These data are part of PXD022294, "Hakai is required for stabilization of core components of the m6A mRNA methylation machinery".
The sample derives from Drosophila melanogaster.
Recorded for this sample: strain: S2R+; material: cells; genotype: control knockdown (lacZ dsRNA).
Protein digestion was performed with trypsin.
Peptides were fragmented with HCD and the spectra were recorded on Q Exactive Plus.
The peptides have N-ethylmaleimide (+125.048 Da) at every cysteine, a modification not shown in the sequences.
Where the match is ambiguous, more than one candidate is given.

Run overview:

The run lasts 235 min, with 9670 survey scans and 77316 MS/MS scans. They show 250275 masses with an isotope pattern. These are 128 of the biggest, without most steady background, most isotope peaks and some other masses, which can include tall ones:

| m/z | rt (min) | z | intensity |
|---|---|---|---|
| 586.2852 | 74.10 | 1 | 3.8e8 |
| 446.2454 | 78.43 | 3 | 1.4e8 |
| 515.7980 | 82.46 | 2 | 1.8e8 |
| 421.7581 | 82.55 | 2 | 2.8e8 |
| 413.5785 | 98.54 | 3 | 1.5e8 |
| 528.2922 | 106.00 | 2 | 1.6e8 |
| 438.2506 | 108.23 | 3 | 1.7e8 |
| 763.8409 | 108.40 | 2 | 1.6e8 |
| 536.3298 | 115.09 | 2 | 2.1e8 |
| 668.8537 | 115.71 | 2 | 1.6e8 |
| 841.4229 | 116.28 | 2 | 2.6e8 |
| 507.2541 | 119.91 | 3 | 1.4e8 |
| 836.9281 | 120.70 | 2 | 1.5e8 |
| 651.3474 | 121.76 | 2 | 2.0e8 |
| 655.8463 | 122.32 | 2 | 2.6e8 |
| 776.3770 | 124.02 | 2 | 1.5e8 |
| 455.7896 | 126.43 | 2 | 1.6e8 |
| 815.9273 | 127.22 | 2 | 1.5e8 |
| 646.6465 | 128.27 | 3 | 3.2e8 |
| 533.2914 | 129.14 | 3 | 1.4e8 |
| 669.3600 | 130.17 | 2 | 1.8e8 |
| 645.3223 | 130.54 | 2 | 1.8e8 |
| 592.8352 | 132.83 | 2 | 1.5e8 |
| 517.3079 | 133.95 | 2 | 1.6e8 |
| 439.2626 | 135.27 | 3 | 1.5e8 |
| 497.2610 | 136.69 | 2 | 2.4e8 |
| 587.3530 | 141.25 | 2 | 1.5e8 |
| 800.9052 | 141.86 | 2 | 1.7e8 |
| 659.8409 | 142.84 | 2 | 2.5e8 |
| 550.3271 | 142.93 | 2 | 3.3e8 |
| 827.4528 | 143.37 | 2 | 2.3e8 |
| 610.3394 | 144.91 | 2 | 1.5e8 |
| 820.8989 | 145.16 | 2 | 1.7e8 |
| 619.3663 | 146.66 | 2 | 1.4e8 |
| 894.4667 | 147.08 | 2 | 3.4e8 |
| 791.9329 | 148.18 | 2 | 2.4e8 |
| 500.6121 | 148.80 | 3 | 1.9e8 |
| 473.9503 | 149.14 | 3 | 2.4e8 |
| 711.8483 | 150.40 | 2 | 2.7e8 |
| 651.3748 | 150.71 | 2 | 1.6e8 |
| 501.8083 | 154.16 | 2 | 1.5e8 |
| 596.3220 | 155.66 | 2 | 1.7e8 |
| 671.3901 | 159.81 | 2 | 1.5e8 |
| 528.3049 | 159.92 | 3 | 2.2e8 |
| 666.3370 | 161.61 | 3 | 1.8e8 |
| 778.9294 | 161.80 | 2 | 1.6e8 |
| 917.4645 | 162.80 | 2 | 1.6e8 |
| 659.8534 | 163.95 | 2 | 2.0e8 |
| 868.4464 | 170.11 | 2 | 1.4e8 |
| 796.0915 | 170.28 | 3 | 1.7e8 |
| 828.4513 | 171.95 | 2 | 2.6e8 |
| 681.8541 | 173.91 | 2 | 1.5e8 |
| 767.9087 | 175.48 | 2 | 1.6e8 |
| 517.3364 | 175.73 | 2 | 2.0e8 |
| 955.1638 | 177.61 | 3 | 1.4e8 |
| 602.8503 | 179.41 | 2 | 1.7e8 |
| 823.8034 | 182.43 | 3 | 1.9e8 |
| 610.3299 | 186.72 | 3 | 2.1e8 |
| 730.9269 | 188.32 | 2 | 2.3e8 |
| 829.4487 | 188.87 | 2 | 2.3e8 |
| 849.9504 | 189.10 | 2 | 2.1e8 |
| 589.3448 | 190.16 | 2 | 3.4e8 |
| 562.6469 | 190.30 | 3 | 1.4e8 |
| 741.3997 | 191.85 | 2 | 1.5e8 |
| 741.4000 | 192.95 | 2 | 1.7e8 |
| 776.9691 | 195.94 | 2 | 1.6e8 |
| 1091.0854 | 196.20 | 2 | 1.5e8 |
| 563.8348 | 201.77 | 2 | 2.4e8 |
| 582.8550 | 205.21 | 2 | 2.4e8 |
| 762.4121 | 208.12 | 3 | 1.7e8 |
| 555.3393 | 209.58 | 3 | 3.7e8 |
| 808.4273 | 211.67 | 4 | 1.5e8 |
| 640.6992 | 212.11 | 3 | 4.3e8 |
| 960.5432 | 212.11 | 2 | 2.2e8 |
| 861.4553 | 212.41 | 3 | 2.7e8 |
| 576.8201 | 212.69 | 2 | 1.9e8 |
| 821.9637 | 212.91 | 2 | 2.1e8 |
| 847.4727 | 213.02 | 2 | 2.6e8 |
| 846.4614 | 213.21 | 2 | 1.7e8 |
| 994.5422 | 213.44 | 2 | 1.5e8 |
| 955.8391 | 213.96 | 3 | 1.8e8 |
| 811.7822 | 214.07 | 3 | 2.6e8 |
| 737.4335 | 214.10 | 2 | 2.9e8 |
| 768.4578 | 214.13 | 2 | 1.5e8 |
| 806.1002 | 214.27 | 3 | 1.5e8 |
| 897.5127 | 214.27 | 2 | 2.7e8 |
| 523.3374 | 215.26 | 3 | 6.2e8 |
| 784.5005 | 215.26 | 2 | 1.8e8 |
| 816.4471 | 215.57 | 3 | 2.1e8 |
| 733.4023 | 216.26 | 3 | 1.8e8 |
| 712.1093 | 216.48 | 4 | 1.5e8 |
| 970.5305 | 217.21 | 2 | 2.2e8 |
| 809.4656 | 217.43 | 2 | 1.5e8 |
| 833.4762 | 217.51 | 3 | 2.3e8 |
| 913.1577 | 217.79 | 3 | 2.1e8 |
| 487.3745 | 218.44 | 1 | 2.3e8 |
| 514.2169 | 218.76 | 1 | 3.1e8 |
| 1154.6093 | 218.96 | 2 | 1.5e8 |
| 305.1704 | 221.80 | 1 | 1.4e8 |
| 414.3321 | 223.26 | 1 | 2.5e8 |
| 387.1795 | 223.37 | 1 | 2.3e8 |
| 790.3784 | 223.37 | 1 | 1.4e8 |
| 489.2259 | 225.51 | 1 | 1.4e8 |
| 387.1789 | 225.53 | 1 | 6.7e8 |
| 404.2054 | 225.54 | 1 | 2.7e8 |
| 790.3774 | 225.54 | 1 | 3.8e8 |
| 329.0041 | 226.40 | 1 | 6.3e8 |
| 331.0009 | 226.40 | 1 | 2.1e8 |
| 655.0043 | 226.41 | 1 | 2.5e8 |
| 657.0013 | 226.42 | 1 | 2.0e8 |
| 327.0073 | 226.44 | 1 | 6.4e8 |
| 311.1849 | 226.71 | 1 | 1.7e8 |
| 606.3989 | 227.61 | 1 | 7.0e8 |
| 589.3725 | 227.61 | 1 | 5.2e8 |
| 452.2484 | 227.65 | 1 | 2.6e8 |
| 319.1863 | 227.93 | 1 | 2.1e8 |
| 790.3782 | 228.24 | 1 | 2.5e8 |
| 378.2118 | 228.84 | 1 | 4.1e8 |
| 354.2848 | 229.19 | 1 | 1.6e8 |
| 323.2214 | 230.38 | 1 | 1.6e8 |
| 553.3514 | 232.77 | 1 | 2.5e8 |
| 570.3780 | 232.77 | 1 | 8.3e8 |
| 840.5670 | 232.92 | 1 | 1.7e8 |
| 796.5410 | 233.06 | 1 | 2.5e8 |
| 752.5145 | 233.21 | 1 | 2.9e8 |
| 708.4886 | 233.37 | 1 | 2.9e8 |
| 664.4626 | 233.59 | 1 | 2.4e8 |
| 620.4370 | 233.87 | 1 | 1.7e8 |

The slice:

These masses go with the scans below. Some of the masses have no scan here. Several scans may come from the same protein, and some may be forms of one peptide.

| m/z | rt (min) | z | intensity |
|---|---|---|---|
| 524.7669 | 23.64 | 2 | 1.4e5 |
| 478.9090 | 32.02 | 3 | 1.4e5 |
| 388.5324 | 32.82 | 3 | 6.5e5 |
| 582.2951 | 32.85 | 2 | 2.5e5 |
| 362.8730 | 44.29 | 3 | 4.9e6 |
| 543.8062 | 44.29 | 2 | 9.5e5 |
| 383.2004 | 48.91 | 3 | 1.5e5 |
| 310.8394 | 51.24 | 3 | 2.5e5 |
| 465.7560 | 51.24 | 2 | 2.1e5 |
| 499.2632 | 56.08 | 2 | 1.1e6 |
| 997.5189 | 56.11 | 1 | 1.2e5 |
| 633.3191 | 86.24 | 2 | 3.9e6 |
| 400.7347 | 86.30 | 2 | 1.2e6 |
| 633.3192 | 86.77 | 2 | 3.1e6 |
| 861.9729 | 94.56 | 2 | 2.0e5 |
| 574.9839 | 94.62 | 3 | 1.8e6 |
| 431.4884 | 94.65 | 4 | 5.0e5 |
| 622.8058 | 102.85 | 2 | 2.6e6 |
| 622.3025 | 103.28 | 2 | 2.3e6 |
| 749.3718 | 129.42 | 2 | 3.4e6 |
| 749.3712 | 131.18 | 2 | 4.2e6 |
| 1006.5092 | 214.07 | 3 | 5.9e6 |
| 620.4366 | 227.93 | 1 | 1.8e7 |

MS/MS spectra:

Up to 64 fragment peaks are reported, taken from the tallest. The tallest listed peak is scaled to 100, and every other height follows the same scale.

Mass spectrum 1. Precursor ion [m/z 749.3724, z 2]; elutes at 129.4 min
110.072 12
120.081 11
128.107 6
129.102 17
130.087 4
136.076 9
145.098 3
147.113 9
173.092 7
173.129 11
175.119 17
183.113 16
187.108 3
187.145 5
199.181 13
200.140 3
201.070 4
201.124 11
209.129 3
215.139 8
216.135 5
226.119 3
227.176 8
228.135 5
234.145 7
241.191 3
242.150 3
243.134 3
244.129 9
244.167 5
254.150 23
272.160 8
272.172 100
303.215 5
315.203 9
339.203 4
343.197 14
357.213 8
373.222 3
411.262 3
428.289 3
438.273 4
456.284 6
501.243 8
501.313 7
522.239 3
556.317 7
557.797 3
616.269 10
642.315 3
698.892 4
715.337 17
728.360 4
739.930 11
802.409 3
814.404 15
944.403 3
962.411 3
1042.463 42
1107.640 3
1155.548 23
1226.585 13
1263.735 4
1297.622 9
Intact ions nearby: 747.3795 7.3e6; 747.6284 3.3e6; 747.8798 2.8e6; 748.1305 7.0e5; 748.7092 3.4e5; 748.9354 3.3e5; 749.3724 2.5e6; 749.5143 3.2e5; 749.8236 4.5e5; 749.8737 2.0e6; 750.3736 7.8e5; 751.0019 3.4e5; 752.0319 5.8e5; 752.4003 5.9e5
First choice: VTAALCVVDNDPR [firm]
Protein: Intermembrane lipid transfer protein Vps13 (Vps13, A1Z713)
Ions assigned:
175.119	y1
272.172	y2
501.243	y4
616.269	y5
715.337	y6
814.404	y7
1042.463	y8
1155.548	y9
1297.622	y11
201.124	b2
272.160	b3
343.197	b4
456.284	b5
1226.585	b11
183.113	b2-H2O
254.150	b3-H2O
438.273	b5-H2O
173.129	a2
244.167	a3
315.203	a4
428.289	a5
145.098	internal TA-CO
173.092	internal TA
226.119	internal TAA-H2O
244.129	internal TAA
357.213	internal TAAL

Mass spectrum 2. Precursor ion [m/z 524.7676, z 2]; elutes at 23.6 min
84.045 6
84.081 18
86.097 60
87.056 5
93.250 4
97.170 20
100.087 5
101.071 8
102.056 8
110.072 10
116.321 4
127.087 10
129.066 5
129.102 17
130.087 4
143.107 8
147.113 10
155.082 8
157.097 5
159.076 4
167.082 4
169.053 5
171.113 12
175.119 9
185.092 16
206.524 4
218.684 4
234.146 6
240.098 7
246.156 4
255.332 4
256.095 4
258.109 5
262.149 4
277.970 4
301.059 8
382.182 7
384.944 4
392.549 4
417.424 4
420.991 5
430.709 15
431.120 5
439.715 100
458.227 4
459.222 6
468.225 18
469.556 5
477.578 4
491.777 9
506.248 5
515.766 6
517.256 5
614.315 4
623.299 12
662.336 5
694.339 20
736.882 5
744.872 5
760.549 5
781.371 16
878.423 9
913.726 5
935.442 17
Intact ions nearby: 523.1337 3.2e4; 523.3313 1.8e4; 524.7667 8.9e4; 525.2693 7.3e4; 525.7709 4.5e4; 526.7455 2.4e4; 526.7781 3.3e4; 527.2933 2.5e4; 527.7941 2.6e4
First choice: IGPSASGSSASK [firm]
Protein: Intermembrane lipid transfer protein Vps13 (Vps13, A1Z713)
Ions assigned:
147.113	y1
234.146	y2
623.299	y7
694.339	y8
781.371	y9
878.423	y10
439.715	y10++
935.442	y11
468.225	y11++
171.113	b2
129.102	y1-H2O
130.087	y1-NH3
382.182	y9-H2O++
430.709	y10-H2O++
459.222	y11-H2O++
515.766	prec-H2O++
127.087	internal GP-CO
155.082	internal GP
157.097	internal PS-CO
159.076	internal SA
167.082	internal PS-H2O
185.092	internal PS
84.081	Imm-K-NH3
86.097	Imm-L/I

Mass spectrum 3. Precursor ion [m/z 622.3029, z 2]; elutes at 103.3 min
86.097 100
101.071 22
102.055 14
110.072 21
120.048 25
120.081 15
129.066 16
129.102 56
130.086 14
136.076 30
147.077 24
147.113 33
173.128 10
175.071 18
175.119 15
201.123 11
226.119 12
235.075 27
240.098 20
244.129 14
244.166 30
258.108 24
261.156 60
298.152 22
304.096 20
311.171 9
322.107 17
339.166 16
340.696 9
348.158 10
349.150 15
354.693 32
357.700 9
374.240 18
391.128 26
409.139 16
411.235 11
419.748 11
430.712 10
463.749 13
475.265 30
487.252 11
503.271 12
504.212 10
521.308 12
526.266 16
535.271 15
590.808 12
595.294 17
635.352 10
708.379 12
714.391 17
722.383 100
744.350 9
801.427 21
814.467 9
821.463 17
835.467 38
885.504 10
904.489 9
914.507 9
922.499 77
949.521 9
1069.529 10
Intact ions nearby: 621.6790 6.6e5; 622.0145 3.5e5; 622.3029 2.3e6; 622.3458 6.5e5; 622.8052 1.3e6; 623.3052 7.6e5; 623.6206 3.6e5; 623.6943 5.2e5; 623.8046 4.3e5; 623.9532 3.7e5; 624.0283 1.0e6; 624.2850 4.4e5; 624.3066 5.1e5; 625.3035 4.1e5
First choice: SSM[+15.9949]SISNFINK [firm]
Protein: Intermembrane lipid transfer protein Vps13 (Vps13, A1Z713)
Ions assigned:
147.113	y1
261.156	y2
374.240	y3
521.308	y4
635.352	y5
722.383	y6
835.467	y7
922.499	y8
1069.529	y9
535.271	y9++
175.071	b2
322.107	b3
409.139	b4
129.102	y1-H2O
130.086	y1-NH3
244.129	y2-NH3
904.489	y8-H2O
503.271	y9-CH4SO++
526.266	y9-H2O++
258.108	b3-CH4SO
304.096	b3-H2O
391.128	b4-H2O
504.212	b5-H2O
147.077	a2
173.128	internal SI-CO
201.123	internal SI
235.075	internal SM[+15.9949]
348.158	internal M[+15.9949]SI
349.150	internal SNF
86.097	Imm-L/I
120.081	Imm-F

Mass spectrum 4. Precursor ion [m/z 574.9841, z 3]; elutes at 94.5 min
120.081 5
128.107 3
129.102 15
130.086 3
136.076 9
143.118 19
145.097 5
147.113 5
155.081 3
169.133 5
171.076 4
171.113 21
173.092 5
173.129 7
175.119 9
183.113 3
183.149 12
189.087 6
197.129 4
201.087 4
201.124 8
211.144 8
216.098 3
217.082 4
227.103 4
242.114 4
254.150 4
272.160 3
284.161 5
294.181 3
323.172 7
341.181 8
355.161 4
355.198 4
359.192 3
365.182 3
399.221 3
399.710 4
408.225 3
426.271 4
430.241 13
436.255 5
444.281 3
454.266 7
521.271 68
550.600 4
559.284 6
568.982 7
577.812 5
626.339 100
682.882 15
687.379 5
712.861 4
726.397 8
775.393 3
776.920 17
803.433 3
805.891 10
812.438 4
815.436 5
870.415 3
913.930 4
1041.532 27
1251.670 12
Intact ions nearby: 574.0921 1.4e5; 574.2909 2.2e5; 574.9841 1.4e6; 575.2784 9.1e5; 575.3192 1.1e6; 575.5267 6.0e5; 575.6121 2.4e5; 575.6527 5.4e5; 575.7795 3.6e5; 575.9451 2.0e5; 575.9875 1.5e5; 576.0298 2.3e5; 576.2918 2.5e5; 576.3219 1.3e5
First choice: VATSIPLPEQKEPASR [firm]
Protein: Intermembrane lipid transfer protein Vps13 (Vps13, A1Z713)
Ions assigned:
175.119	y1
430.241	y4
559.284	y5
687.379	y6
815.436	y7
408.225	y7++
1041.532	y9
521.271	y9++
577.812	y10++
1251.670	y11
626.339	y11++
682.882	y12++
726.397	y13++
776.920	y14++
812.438	y15++
171.113	b2
272.160	b3
359.192	b4
399.221	y7-H2O++
399.710	y7-NH3++
803.433	y15-H2O++
254.150	b3-H2O
341.181	b4-H2O
454.266	b5-H2O
143.118	a2
568.982	prec-H2O+++
145.097	internal AT-CO
155.081	internal AT-H2O
171.076	internal TS-H2O
173.092	internal AT
173.129	internal SI-CO
183.113	internal SI-H2O
183.149	internal IP-CO
189.087	internal TS
201.124	internal SI
211.144	internal IP
227.103	internal PE
355.161	internal PEQ
355.198	internal KEP

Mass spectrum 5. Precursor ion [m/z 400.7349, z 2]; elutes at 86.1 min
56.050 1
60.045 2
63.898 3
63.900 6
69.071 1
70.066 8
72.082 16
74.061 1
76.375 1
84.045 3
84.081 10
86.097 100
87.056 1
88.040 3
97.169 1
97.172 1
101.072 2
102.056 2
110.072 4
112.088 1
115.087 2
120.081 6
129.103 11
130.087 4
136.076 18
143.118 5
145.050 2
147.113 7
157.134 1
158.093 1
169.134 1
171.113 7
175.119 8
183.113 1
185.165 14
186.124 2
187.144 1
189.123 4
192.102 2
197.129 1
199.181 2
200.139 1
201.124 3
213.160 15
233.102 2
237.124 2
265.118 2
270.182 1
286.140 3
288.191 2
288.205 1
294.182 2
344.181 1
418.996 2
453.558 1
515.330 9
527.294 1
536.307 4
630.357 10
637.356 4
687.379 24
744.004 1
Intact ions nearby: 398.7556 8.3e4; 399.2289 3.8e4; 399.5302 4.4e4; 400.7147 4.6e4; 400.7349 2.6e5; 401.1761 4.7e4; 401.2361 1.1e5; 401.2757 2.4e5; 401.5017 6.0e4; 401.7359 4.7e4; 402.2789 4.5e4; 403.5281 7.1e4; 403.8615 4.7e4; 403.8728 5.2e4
First choice: LGDINLR [tentative]
Protein: Intermembrane lipid transfer protein Vps13 (Vps13, A1Z713), if the peptide is right
Ions assigned:
175.119	y1
288.205	y2
515.330	y4
630.357	y5
687.379	y6
171.113	b2
286.140	b3
158.093	y1-NH3
143.118	a2
86.097	Imm-L/I
87.056	Imm-N
88.040	Imm-D
112.088	Imm-R-NH3

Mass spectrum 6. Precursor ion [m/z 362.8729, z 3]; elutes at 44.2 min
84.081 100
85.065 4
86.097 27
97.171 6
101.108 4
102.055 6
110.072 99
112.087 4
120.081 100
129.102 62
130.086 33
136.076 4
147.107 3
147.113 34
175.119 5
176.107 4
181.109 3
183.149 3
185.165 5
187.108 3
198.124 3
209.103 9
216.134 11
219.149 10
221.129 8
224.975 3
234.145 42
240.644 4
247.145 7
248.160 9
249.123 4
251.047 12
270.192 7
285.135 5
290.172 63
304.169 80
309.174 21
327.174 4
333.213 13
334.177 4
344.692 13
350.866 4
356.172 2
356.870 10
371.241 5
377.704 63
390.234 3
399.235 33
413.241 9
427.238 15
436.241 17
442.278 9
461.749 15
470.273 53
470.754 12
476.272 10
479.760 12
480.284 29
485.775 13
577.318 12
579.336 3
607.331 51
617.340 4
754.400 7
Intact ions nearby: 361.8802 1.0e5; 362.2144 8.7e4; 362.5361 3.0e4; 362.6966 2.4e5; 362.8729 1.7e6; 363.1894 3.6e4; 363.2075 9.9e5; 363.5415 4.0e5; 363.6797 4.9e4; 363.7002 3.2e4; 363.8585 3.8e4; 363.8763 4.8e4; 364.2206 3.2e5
First choice: RLEAHFVSK [firm]
Protein: Intermembrane lipid transfer protein Vps13 (Vps13, A1Z713)
Ions assigned:
147.113	y1
234.145	y2
333.213	y3
480.284	y4
240.644	y4++
617.340	y5
309.174	y5++
344.692	y6++
270.192	b2
399.235	b3
470.273	b4
607.331	b5
304.169	b5++
754.400	b6
377.704	b6++
427.238	b7++
470.754	b8++
129.102	y1-H2O
130.086	y1-NH3
216.134	y2-H2O
461.749	b8-H2O++
371.241	a3
442.278	a4
579.336	a5
356.870	prec-H2O+++
181.109	internal AH-CO
187.108	internal VS
209.103	internal AH
219.149	internal FV-CO
247.145	internal FV
285.135	internal HF
334.177	internal FVS
356.172	internal AHF
84.081	Imm-K-NH3
86.097	Imm-L/I
101.108	Imm-K
102.055	Imm-E
110.072	Imm-H
112.087	Imm-R-NH3
120.081	Imm-F

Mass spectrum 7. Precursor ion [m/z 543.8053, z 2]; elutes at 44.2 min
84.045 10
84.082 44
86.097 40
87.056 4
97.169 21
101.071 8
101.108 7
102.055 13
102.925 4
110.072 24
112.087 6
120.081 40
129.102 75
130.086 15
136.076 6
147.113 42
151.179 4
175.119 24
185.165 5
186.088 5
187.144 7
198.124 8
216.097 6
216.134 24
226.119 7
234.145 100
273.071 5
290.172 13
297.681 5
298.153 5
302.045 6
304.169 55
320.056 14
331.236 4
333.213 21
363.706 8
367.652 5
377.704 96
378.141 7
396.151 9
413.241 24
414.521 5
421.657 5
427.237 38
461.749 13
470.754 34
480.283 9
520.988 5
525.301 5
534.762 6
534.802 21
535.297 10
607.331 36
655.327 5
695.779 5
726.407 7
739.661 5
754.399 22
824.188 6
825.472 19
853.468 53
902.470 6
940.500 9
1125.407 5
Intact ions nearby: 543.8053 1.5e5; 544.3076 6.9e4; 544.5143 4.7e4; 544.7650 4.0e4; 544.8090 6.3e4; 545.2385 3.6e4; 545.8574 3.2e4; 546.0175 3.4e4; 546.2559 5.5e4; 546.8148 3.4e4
The same neutral mass as scan 6, in a different charge state and at about the same time. Shared peaks include that scan's b6, b6++, b7++, b8++, y1, y2, y3 and y4.
First choice: RLEAHFVSK [good]
Protein: Intermembrane lipid transfer protein Vps13 (Vps13, A1Z713)
Ions assigned:
147.113	y1
234.145	y2
333.213	y3
480.283	y4
607.331	b5
304.169	b5++
754.399	b6
377.704	b6++
853.468	b7
427.237	b7++
940.500	b8
470.754	b8++
129.102	y1-H2O
130.086	y1-NH3
216.134	y2-H2O
461.749	b8-H2O++
726.407	a6
825.472	a7
534.802	prec-H2O++
535.297	prec-NH3++
84.045	Imm-E-H2O
84.082	Imm-K-NH3
86.097	Imm-L/I
101.108	Imm-K
102.055	Imm-E
110.072	Imm-H
112.087	Imm-R-NH3
120.081	Imm-F

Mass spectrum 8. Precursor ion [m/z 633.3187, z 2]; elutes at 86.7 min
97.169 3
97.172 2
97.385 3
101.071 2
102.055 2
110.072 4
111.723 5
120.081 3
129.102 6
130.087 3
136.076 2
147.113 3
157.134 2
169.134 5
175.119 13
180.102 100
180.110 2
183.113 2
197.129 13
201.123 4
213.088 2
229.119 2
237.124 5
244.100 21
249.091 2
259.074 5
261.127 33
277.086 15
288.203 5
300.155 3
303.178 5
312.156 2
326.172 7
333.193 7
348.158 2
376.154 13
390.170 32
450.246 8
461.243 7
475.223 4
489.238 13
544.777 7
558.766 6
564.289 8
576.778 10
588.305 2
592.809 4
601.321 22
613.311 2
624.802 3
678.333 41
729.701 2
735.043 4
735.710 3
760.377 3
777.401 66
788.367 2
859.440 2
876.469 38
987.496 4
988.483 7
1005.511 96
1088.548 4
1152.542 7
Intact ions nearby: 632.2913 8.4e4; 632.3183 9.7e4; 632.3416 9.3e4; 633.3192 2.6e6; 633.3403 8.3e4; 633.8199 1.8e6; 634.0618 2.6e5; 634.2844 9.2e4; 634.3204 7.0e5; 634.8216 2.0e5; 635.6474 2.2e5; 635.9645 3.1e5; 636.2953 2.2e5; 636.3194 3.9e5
First choice: IM[+15.9949]EVVNNFQR [firm]
Protein: Intermembrane lipid transfer protein Vps13 (Vps13, A1Z713)
Ions assigned:
175.119	y1
303.178	y2
450.246	y3
564.289	y4
678.333	y5
777.401	y6
876.469	y7
1005.511	y8
1152.542	y9
576.778	y9++
261.127	b2
390.170	b3
489.238	b4
588.305	b5
760.377	y6-NH3
859.440	y7-NH3
987.496	y8-H2O
988.483	y8-NH3
1088.548	y9-CH4SO
544.777	y9-CH4SO++
197.129	b2-CH4SO
326.172	b3-CH4SO
461.243	a4
601.321	prec-CH4SO++
624.802	prec-NH3++
201.123	internal EV-CO
229.119	internal EV
249.091	internal M[+15.9949]E-CO
259.074	internal M[+15.9949]E-H2O
277.086	internal M[+15.9949]E
376.154	internal M[+15.9949]EV
475.223	internal M[+15.9949]EVV
101.071	Imm-Q
102.055	Imm-E
120.081	Imm-F

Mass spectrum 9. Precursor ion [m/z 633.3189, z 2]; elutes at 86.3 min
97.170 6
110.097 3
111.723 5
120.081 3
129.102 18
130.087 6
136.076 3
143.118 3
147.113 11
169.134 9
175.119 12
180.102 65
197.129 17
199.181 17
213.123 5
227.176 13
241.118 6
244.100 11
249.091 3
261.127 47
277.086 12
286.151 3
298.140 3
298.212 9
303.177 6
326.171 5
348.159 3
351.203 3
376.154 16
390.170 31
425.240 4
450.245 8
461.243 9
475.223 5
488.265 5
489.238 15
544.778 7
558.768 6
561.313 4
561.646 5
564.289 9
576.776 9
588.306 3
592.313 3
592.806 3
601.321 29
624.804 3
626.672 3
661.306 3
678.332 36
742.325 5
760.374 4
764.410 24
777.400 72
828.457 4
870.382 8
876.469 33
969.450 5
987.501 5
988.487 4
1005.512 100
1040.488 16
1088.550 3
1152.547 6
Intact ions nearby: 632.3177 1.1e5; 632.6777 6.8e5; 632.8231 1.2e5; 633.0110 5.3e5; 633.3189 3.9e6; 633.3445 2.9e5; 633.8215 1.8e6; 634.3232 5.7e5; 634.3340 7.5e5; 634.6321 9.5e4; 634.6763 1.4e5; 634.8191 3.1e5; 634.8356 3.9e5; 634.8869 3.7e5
Same precursor as scan 8 and at about the same time. The peaks in common include that scan's y3, y4, y5, y6, y7, y8, y9 and y9++.
First choice: IM[+15.9949]EVVNNFQR [firm]
Protein: Intermembrane lipid transfer protein Vps13 (Vps13, A1Z713)
Ions assigned:
175.119	y1
303.177	y2
450.245	y3
564.289	y4
678.332	y5
777.400	y6
876.469	y7
1005.512	y8
1152.547	y9
576.776	y9++
261.127	b2
390.170	b3
489.238	b4
588.306	b5
286.151	y2-NH3
661.306	y5-NH3
760.374	y6-NH3
987.501	y8-H2O
988.487	y8-NH3
1088.550	y9-CH4SO
544.778	y9-CH4SO++
197.129	b2-CH4SO
326.171	b3-CH4SO
425.240	b4-CH4SO
461.243	a4
601.321	prec-CH4SO++
624.804	prec-NH3++
249.091	internal M[+15.9949]E-CO
277.086	internal M[+15.9949]E
376.154	internal M[+15.9949]EV
475.223	internal M[+15.9949]EVV
120.081	Imm-F
Likely interfering peptide: ILAVQSDEYTK/2 at m/z 633.83, with y1 147.113, b2 227.176, b3 298.212, y6 742.325, y7 870.382, y8 969.450, y9 1040.488

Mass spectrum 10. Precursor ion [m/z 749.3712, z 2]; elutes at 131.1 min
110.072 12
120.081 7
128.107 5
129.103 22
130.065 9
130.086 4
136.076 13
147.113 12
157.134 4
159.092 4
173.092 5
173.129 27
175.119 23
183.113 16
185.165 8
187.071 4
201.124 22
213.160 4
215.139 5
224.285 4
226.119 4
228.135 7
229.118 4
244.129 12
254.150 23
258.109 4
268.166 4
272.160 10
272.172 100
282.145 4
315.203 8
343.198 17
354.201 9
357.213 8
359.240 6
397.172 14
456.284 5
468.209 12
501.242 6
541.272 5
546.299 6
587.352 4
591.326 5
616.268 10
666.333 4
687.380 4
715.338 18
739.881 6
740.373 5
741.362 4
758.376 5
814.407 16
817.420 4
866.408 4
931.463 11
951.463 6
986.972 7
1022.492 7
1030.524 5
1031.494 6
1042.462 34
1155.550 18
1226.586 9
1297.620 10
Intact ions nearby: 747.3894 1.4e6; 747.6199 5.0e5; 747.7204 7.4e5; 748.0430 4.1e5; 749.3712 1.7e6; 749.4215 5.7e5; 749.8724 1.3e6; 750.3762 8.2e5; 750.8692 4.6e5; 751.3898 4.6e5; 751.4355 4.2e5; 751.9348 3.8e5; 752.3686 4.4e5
The same precursor as scan 1, but 2 min later. The peaks in common include that scan's y2, y4, y5, y6, y7, y8, y9 and y11.
First choice: VTAALCVVDNDPR [firm]
Protein: Intermembrane lipid transfer protein Vps13 (Vps13, A1Z713)
Ions assigned:
175.119	y1
272.172	y2
501.242	y4
616.268	y5
715.338	y6
814.407	y7
1042.462	y8
1155.550	y9
1297.620	y11
201.124	b2
272.160	b3
343.198	b4
456.284	b5
183.113	b2-H2O
254.150	b3-H2O
666.333	b6-H2O
173.129	a2
315.203	a4
740.373	prec-H2O++
173.092	internal TA
226.119	internal TAA-H2O
244.129	internal TAA
357.213	internal TAAL

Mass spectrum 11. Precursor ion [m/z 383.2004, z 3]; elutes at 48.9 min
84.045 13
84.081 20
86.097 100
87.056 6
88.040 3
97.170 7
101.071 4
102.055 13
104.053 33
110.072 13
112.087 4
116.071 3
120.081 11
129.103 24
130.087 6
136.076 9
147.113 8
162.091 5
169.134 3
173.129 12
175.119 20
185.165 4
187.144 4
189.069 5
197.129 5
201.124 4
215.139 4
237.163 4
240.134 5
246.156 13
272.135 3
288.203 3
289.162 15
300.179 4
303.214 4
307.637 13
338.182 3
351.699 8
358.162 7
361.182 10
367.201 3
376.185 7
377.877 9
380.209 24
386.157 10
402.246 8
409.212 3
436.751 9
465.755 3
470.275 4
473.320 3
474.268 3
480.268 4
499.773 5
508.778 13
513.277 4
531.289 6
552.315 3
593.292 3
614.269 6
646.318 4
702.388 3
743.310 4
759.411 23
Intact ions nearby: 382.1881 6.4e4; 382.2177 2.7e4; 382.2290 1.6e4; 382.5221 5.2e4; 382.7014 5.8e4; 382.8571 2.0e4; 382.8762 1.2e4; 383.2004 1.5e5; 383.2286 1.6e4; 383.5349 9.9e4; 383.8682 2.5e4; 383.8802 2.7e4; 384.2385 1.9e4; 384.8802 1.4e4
First choice: MGSIGGGDGIKR [firm]
Protein: Intermembrane lipid transfer protein Vps13 (Vps13, A1Z713)
Ions assigned:
175.119	y1
303.214	y2
473.320	y4
237.163	y4++
702.388	y7
351.699	y7++
759.411	y8
380.209	y8++
436.751	y9++
480.268	y10++
508.778	y11++
189.069	b2
499.773	y11-H2O++
173.129	internal SI-CO
201.124	internal SI
84.081	Imm-K-NH3
86.097	Imm-L/I
88.040	Imm-D
104.053	Imm-M
112.087	Imm-R-NH3

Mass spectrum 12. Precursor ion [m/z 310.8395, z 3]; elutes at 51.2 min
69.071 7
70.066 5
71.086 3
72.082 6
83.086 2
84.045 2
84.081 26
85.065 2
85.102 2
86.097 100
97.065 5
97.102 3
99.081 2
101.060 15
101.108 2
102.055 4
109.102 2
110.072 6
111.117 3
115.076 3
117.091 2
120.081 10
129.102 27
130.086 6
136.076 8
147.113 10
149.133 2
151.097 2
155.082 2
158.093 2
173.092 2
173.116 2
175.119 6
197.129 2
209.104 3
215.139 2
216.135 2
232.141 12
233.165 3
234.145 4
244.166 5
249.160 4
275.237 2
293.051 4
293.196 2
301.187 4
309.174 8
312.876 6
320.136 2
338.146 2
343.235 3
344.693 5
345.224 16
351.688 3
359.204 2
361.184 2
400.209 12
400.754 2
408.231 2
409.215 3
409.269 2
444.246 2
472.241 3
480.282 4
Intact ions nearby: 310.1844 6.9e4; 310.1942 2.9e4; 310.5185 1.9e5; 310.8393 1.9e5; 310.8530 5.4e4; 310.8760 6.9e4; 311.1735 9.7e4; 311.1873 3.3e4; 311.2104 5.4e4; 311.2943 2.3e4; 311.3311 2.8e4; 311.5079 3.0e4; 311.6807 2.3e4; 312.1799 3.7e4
Against scan 7, this peptide measures about 156.10 Da lighter. The peaks in common include that scan's y1, y2 and y4.
First choice: LEAHFVSK [firm]
Protein: Intermembrane lipid transfer protein Vps13 (Vps13, A1Z713)
Ions assigned:
147.113	y1
234.145	y2
480.282	y4
309.174	y5++
344.693	y6++
409.215	y7++
129.102	y1-H2O
130.086	y1-NH3
216.135	y2-H2O
400.209	y7-H2O++
215.139	a2
209.104	internal AH
320.136	internal EAH-H2O
338.146	internal EAH
72.082	Imm-V
84.045	Imm-E-H2O
84.081	Imm-K-NH3
86.097	Imm-L/I
101.108	Imm-K
102.055	Imm-E
110.072	Imm-H
120.081	Imm-F

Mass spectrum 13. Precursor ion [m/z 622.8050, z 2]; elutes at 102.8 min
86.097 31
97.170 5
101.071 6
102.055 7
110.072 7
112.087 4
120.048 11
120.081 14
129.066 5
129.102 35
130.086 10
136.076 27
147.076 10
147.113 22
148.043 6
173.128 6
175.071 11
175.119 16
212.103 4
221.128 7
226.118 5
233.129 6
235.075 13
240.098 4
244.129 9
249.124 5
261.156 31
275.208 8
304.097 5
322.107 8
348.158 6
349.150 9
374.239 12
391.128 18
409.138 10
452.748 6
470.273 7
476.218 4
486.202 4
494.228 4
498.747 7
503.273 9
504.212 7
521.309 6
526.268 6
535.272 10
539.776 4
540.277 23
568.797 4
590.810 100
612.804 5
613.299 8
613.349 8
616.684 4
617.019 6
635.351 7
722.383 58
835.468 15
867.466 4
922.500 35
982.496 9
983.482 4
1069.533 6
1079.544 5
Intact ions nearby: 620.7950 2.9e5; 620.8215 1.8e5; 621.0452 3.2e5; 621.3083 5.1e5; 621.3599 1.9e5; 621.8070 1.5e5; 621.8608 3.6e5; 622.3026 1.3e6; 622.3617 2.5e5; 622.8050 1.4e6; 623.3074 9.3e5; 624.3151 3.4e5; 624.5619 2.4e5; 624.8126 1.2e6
First choice: SSM[+15.9949]SISNFINK isolated at M+1 [firm]
Protein: Intermembrane lipid transfer protein Vps13 (Vps13, A1Z713)
Ions assigned:
147.113	y1
261.156	y2
374.239	y3
521.309	y4
635.351	y5
722.383	y6
835.468	y7
922.500	y8
1069.533	y9
535.272	y9++
175.071	b2
322.107	b3
409.138	b4
129.102	y1-H2O
130.086	y1-NH3
244.129	y2-NH3
452.748	y8-H2O++
503.273	y9-CH4SO++
526.268	y9-H2O++
304.097	b3-H2O
391.128	b4-H2O
504.212	b5-H2O
147.076	a2
613.299	prec-H2O++
235.075	internal SM[+15.9949]
348.158	internal M[+15.9949]SI
349.150	internal SNF
86.097	Imm-L/I
120.081	Imm-F

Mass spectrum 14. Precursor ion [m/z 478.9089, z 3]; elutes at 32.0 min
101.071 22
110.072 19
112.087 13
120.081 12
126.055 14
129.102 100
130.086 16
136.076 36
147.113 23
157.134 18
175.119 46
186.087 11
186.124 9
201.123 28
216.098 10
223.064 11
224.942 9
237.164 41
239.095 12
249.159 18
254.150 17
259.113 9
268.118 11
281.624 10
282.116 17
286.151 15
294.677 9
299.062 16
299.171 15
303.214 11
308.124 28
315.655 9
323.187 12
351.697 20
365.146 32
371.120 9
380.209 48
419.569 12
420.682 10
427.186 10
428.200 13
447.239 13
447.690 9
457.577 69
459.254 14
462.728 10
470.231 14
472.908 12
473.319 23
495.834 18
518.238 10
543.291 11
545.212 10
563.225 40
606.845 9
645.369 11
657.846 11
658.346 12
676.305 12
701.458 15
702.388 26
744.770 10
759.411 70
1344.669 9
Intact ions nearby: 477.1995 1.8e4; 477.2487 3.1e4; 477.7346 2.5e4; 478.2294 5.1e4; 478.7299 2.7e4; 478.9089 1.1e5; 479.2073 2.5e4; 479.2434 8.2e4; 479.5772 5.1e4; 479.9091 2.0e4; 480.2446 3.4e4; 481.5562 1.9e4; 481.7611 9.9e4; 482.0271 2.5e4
Compared with scan 11, the neutral mass is about 287.13 Da heavier. The peaks in common include scan 11's y1, y2, y4, y4++, y7, y7++, y8 and y8++.
First choice: DRM[+15.9949]GSIGGGDGIKR [firm]
Protein: Intermembrane lipid transfer protein Vps13 (Vps13, A1Z713)
Ions assigned:
175.119	y1
303.214	y2
473.319	y4
237.164	y4++
294.677	y5++
645.369	y6
323.187	y6++
702.388	y7
351.697	y7++
759.411	y8
380.209	y8++
563.225	b5
282.116	b5++
676.305	b6
545.212	b5-H2O
457.577	prec-CH4SO+++
472.908	prec-H2O+++
112.087	Imm-R-NH3

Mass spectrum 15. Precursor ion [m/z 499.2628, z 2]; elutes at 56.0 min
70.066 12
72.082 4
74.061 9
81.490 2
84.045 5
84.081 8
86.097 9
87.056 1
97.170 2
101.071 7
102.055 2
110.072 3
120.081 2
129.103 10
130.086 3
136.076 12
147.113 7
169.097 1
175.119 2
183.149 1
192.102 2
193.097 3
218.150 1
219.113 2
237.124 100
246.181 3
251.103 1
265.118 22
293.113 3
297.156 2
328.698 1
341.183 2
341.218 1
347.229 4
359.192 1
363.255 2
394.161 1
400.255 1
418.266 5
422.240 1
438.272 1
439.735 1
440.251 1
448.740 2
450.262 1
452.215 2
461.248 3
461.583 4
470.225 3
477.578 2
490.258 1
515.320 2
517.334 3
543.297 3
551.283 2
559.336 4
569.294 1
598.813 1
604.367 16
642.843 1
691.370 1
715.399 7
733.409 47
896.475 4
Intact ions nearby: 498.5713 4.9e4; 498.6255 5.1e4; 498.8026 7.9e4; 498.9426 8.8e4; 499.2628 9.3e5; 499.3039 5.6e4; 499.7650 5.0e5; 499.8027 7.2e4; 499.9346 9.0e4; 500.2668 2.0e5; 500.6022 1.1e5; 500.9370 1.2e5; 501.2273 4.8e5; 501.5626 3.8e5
First choice: TYESVATVK [firm]
Protein: Intermembrane lipid transfer protein Vps13 (Vps13, A1Z713)
Ions assigned:
147.113	y1
246.181	y2
347.229	y3
418.266	y4
517.334	y5
604.367	y6
733.409	y7
896.475	y8
448.740	y8++
265.118	b2
394.161	b3
129.103	y1-H2O
130.086	y1-NH3
400.255	y4-H2O
715.399	y7-H2O
439.735	y8-H2O++
74.061	a1
237.124	a2
490.258	prec-H2O++
293.113	internal YE
359.192	internal SVAT
72.082	Imm-V
84.045	Imm-E-H2O
84.081	Imm-K-NH3
102.055	Imm-E
136.076	Imm-Y

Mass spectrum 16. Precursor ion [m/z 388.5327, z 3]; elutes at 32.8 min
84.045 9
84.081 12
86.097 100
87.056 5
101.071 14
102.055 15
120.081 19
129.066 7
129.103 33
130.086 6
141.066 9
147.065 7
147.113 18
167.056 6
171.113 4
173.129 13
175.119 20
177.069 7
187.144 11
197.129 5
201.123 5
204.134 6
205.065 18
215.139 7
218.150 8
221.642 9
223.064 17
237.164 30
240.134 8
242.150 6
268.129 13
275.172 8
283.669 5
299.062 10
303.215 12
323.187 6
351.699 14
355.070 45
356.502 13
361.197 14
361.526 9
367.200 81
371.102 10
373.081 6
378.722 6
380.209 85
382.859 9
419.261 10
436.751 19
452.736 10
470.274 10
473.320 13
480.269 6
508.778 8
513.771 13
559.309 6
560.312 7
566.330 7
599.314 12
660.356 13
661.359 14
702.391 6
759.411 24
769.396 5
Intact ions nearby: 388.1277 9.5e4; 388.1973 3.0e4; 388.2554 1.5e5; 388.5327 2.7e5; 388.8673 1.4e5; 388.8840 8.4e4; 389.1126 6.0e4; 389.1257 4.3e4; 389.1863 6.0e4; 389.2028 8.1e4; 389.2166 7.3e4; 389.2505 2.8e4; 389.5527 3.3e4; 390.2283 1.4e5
Relative to scan 11, the neutral mass is about 16.00 Da heavier. The peaks in common include that scan's y4++, y7, y7++, y8, y8++, y9++, y10++ and y11++. Moved by the same mass: that scan's b2 to 205.065.
First choice: M[+15.9949]GSIGGGDGIKR [firm]
Protein: Intermembrane lipid transfer protein Vps13 (Vps13, A1Z713)
Ions assigned:
175.119	y1
303.215	y2
473.320	y4
237.164	y4++
323.187	y6++
702.391	y7
351.699	y7++
759.411	y8
380.209	y8++
436.751	y9++
480.269	y10++
508.778	y11++
205.065	b2
141.066	b2-CH4SO
177.069	a2
367.200	prec-CH4SO+++
382.859	prec-NH3+++
84.081	Imm-K-NH3
86.097	Imm-L/I

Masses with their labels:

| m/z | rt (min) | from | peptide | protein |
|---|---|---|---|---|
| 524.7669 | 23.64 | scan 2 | IGPSASGSSASK | Vps13 |
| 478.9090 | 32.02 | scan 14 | DRM[+15.9949]GSIGGGDGIKR | Vps13 |
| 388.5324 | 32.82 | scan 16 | M[+15.9949]GSIGGGDGIKR | Vps13 |
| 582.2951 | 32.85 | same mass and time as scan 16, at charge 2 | M[+15.9949]GSIGGGDGIKR | Vps13 |
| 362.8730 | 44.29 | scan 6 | RLEAHFVSK | Vps13 |
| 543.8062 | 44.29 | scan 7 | RLEAHFVSK | Vps13 |
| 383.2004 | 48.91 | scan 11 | MGSIGGGDGIKR | Vps13 |
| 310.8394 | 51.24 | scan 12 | LEAHFVSK | Vps13 |
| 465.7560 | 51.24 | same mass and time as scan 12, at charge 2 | LEAHFVSK | Vps13 |
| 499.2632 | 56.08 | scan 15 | TYESVATVK | Vps13 |
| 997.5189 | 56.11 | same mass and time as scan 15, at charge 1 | TYESVATVK | Vps13 |
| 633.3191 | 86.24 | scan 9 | IM[+15.9949]EVVNNFQR | Vps13 |
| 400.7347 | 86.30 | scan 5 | LGDINLR (uncertain) | Vps13, if the peptide is right |
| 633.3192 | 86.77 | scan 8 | IM[+15.9949]EVVNNFQR | Vps13 |
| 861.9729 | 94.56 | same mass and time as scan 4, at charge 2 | VATSIPLPEQKEPASR | Vps13 |
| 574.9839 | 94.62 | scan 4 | VATSIPLPEQKEPASR | Vps13 |
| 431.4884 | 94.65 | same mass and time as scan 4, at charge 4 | VATSIPLPEQKEPASR | Vps13 |
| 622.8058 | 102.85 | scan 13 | SSM[+15.9949]SISNFINK isolated at M+1 | Vps13 |
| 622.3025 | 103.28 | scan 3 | SSM[+15.9949]SISNFINK | Vps13 |
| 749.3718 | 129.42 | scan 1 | VTAALCVVDNDPR | Vps13 |
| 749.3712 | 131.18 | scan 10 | VTAALCVVDNDPR | Vps13 |
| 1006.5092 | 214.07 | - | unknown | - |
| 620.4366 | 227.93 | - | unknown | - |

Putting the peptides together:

- Scans 1, 2, 3, 4, 6, 7, 8, 9, 10, 11, 12, 13, 14, 15 and 16: 10 peptides of Intermembrane lipid transfer protein Vps13 (Vps13, A1Z713). These scans cover residues 762-774, 802-817, 825-835, 840-851, 932-949, 1028-1037 and 1050-1063 of its 3321 residues. Scan 5 may belong here too.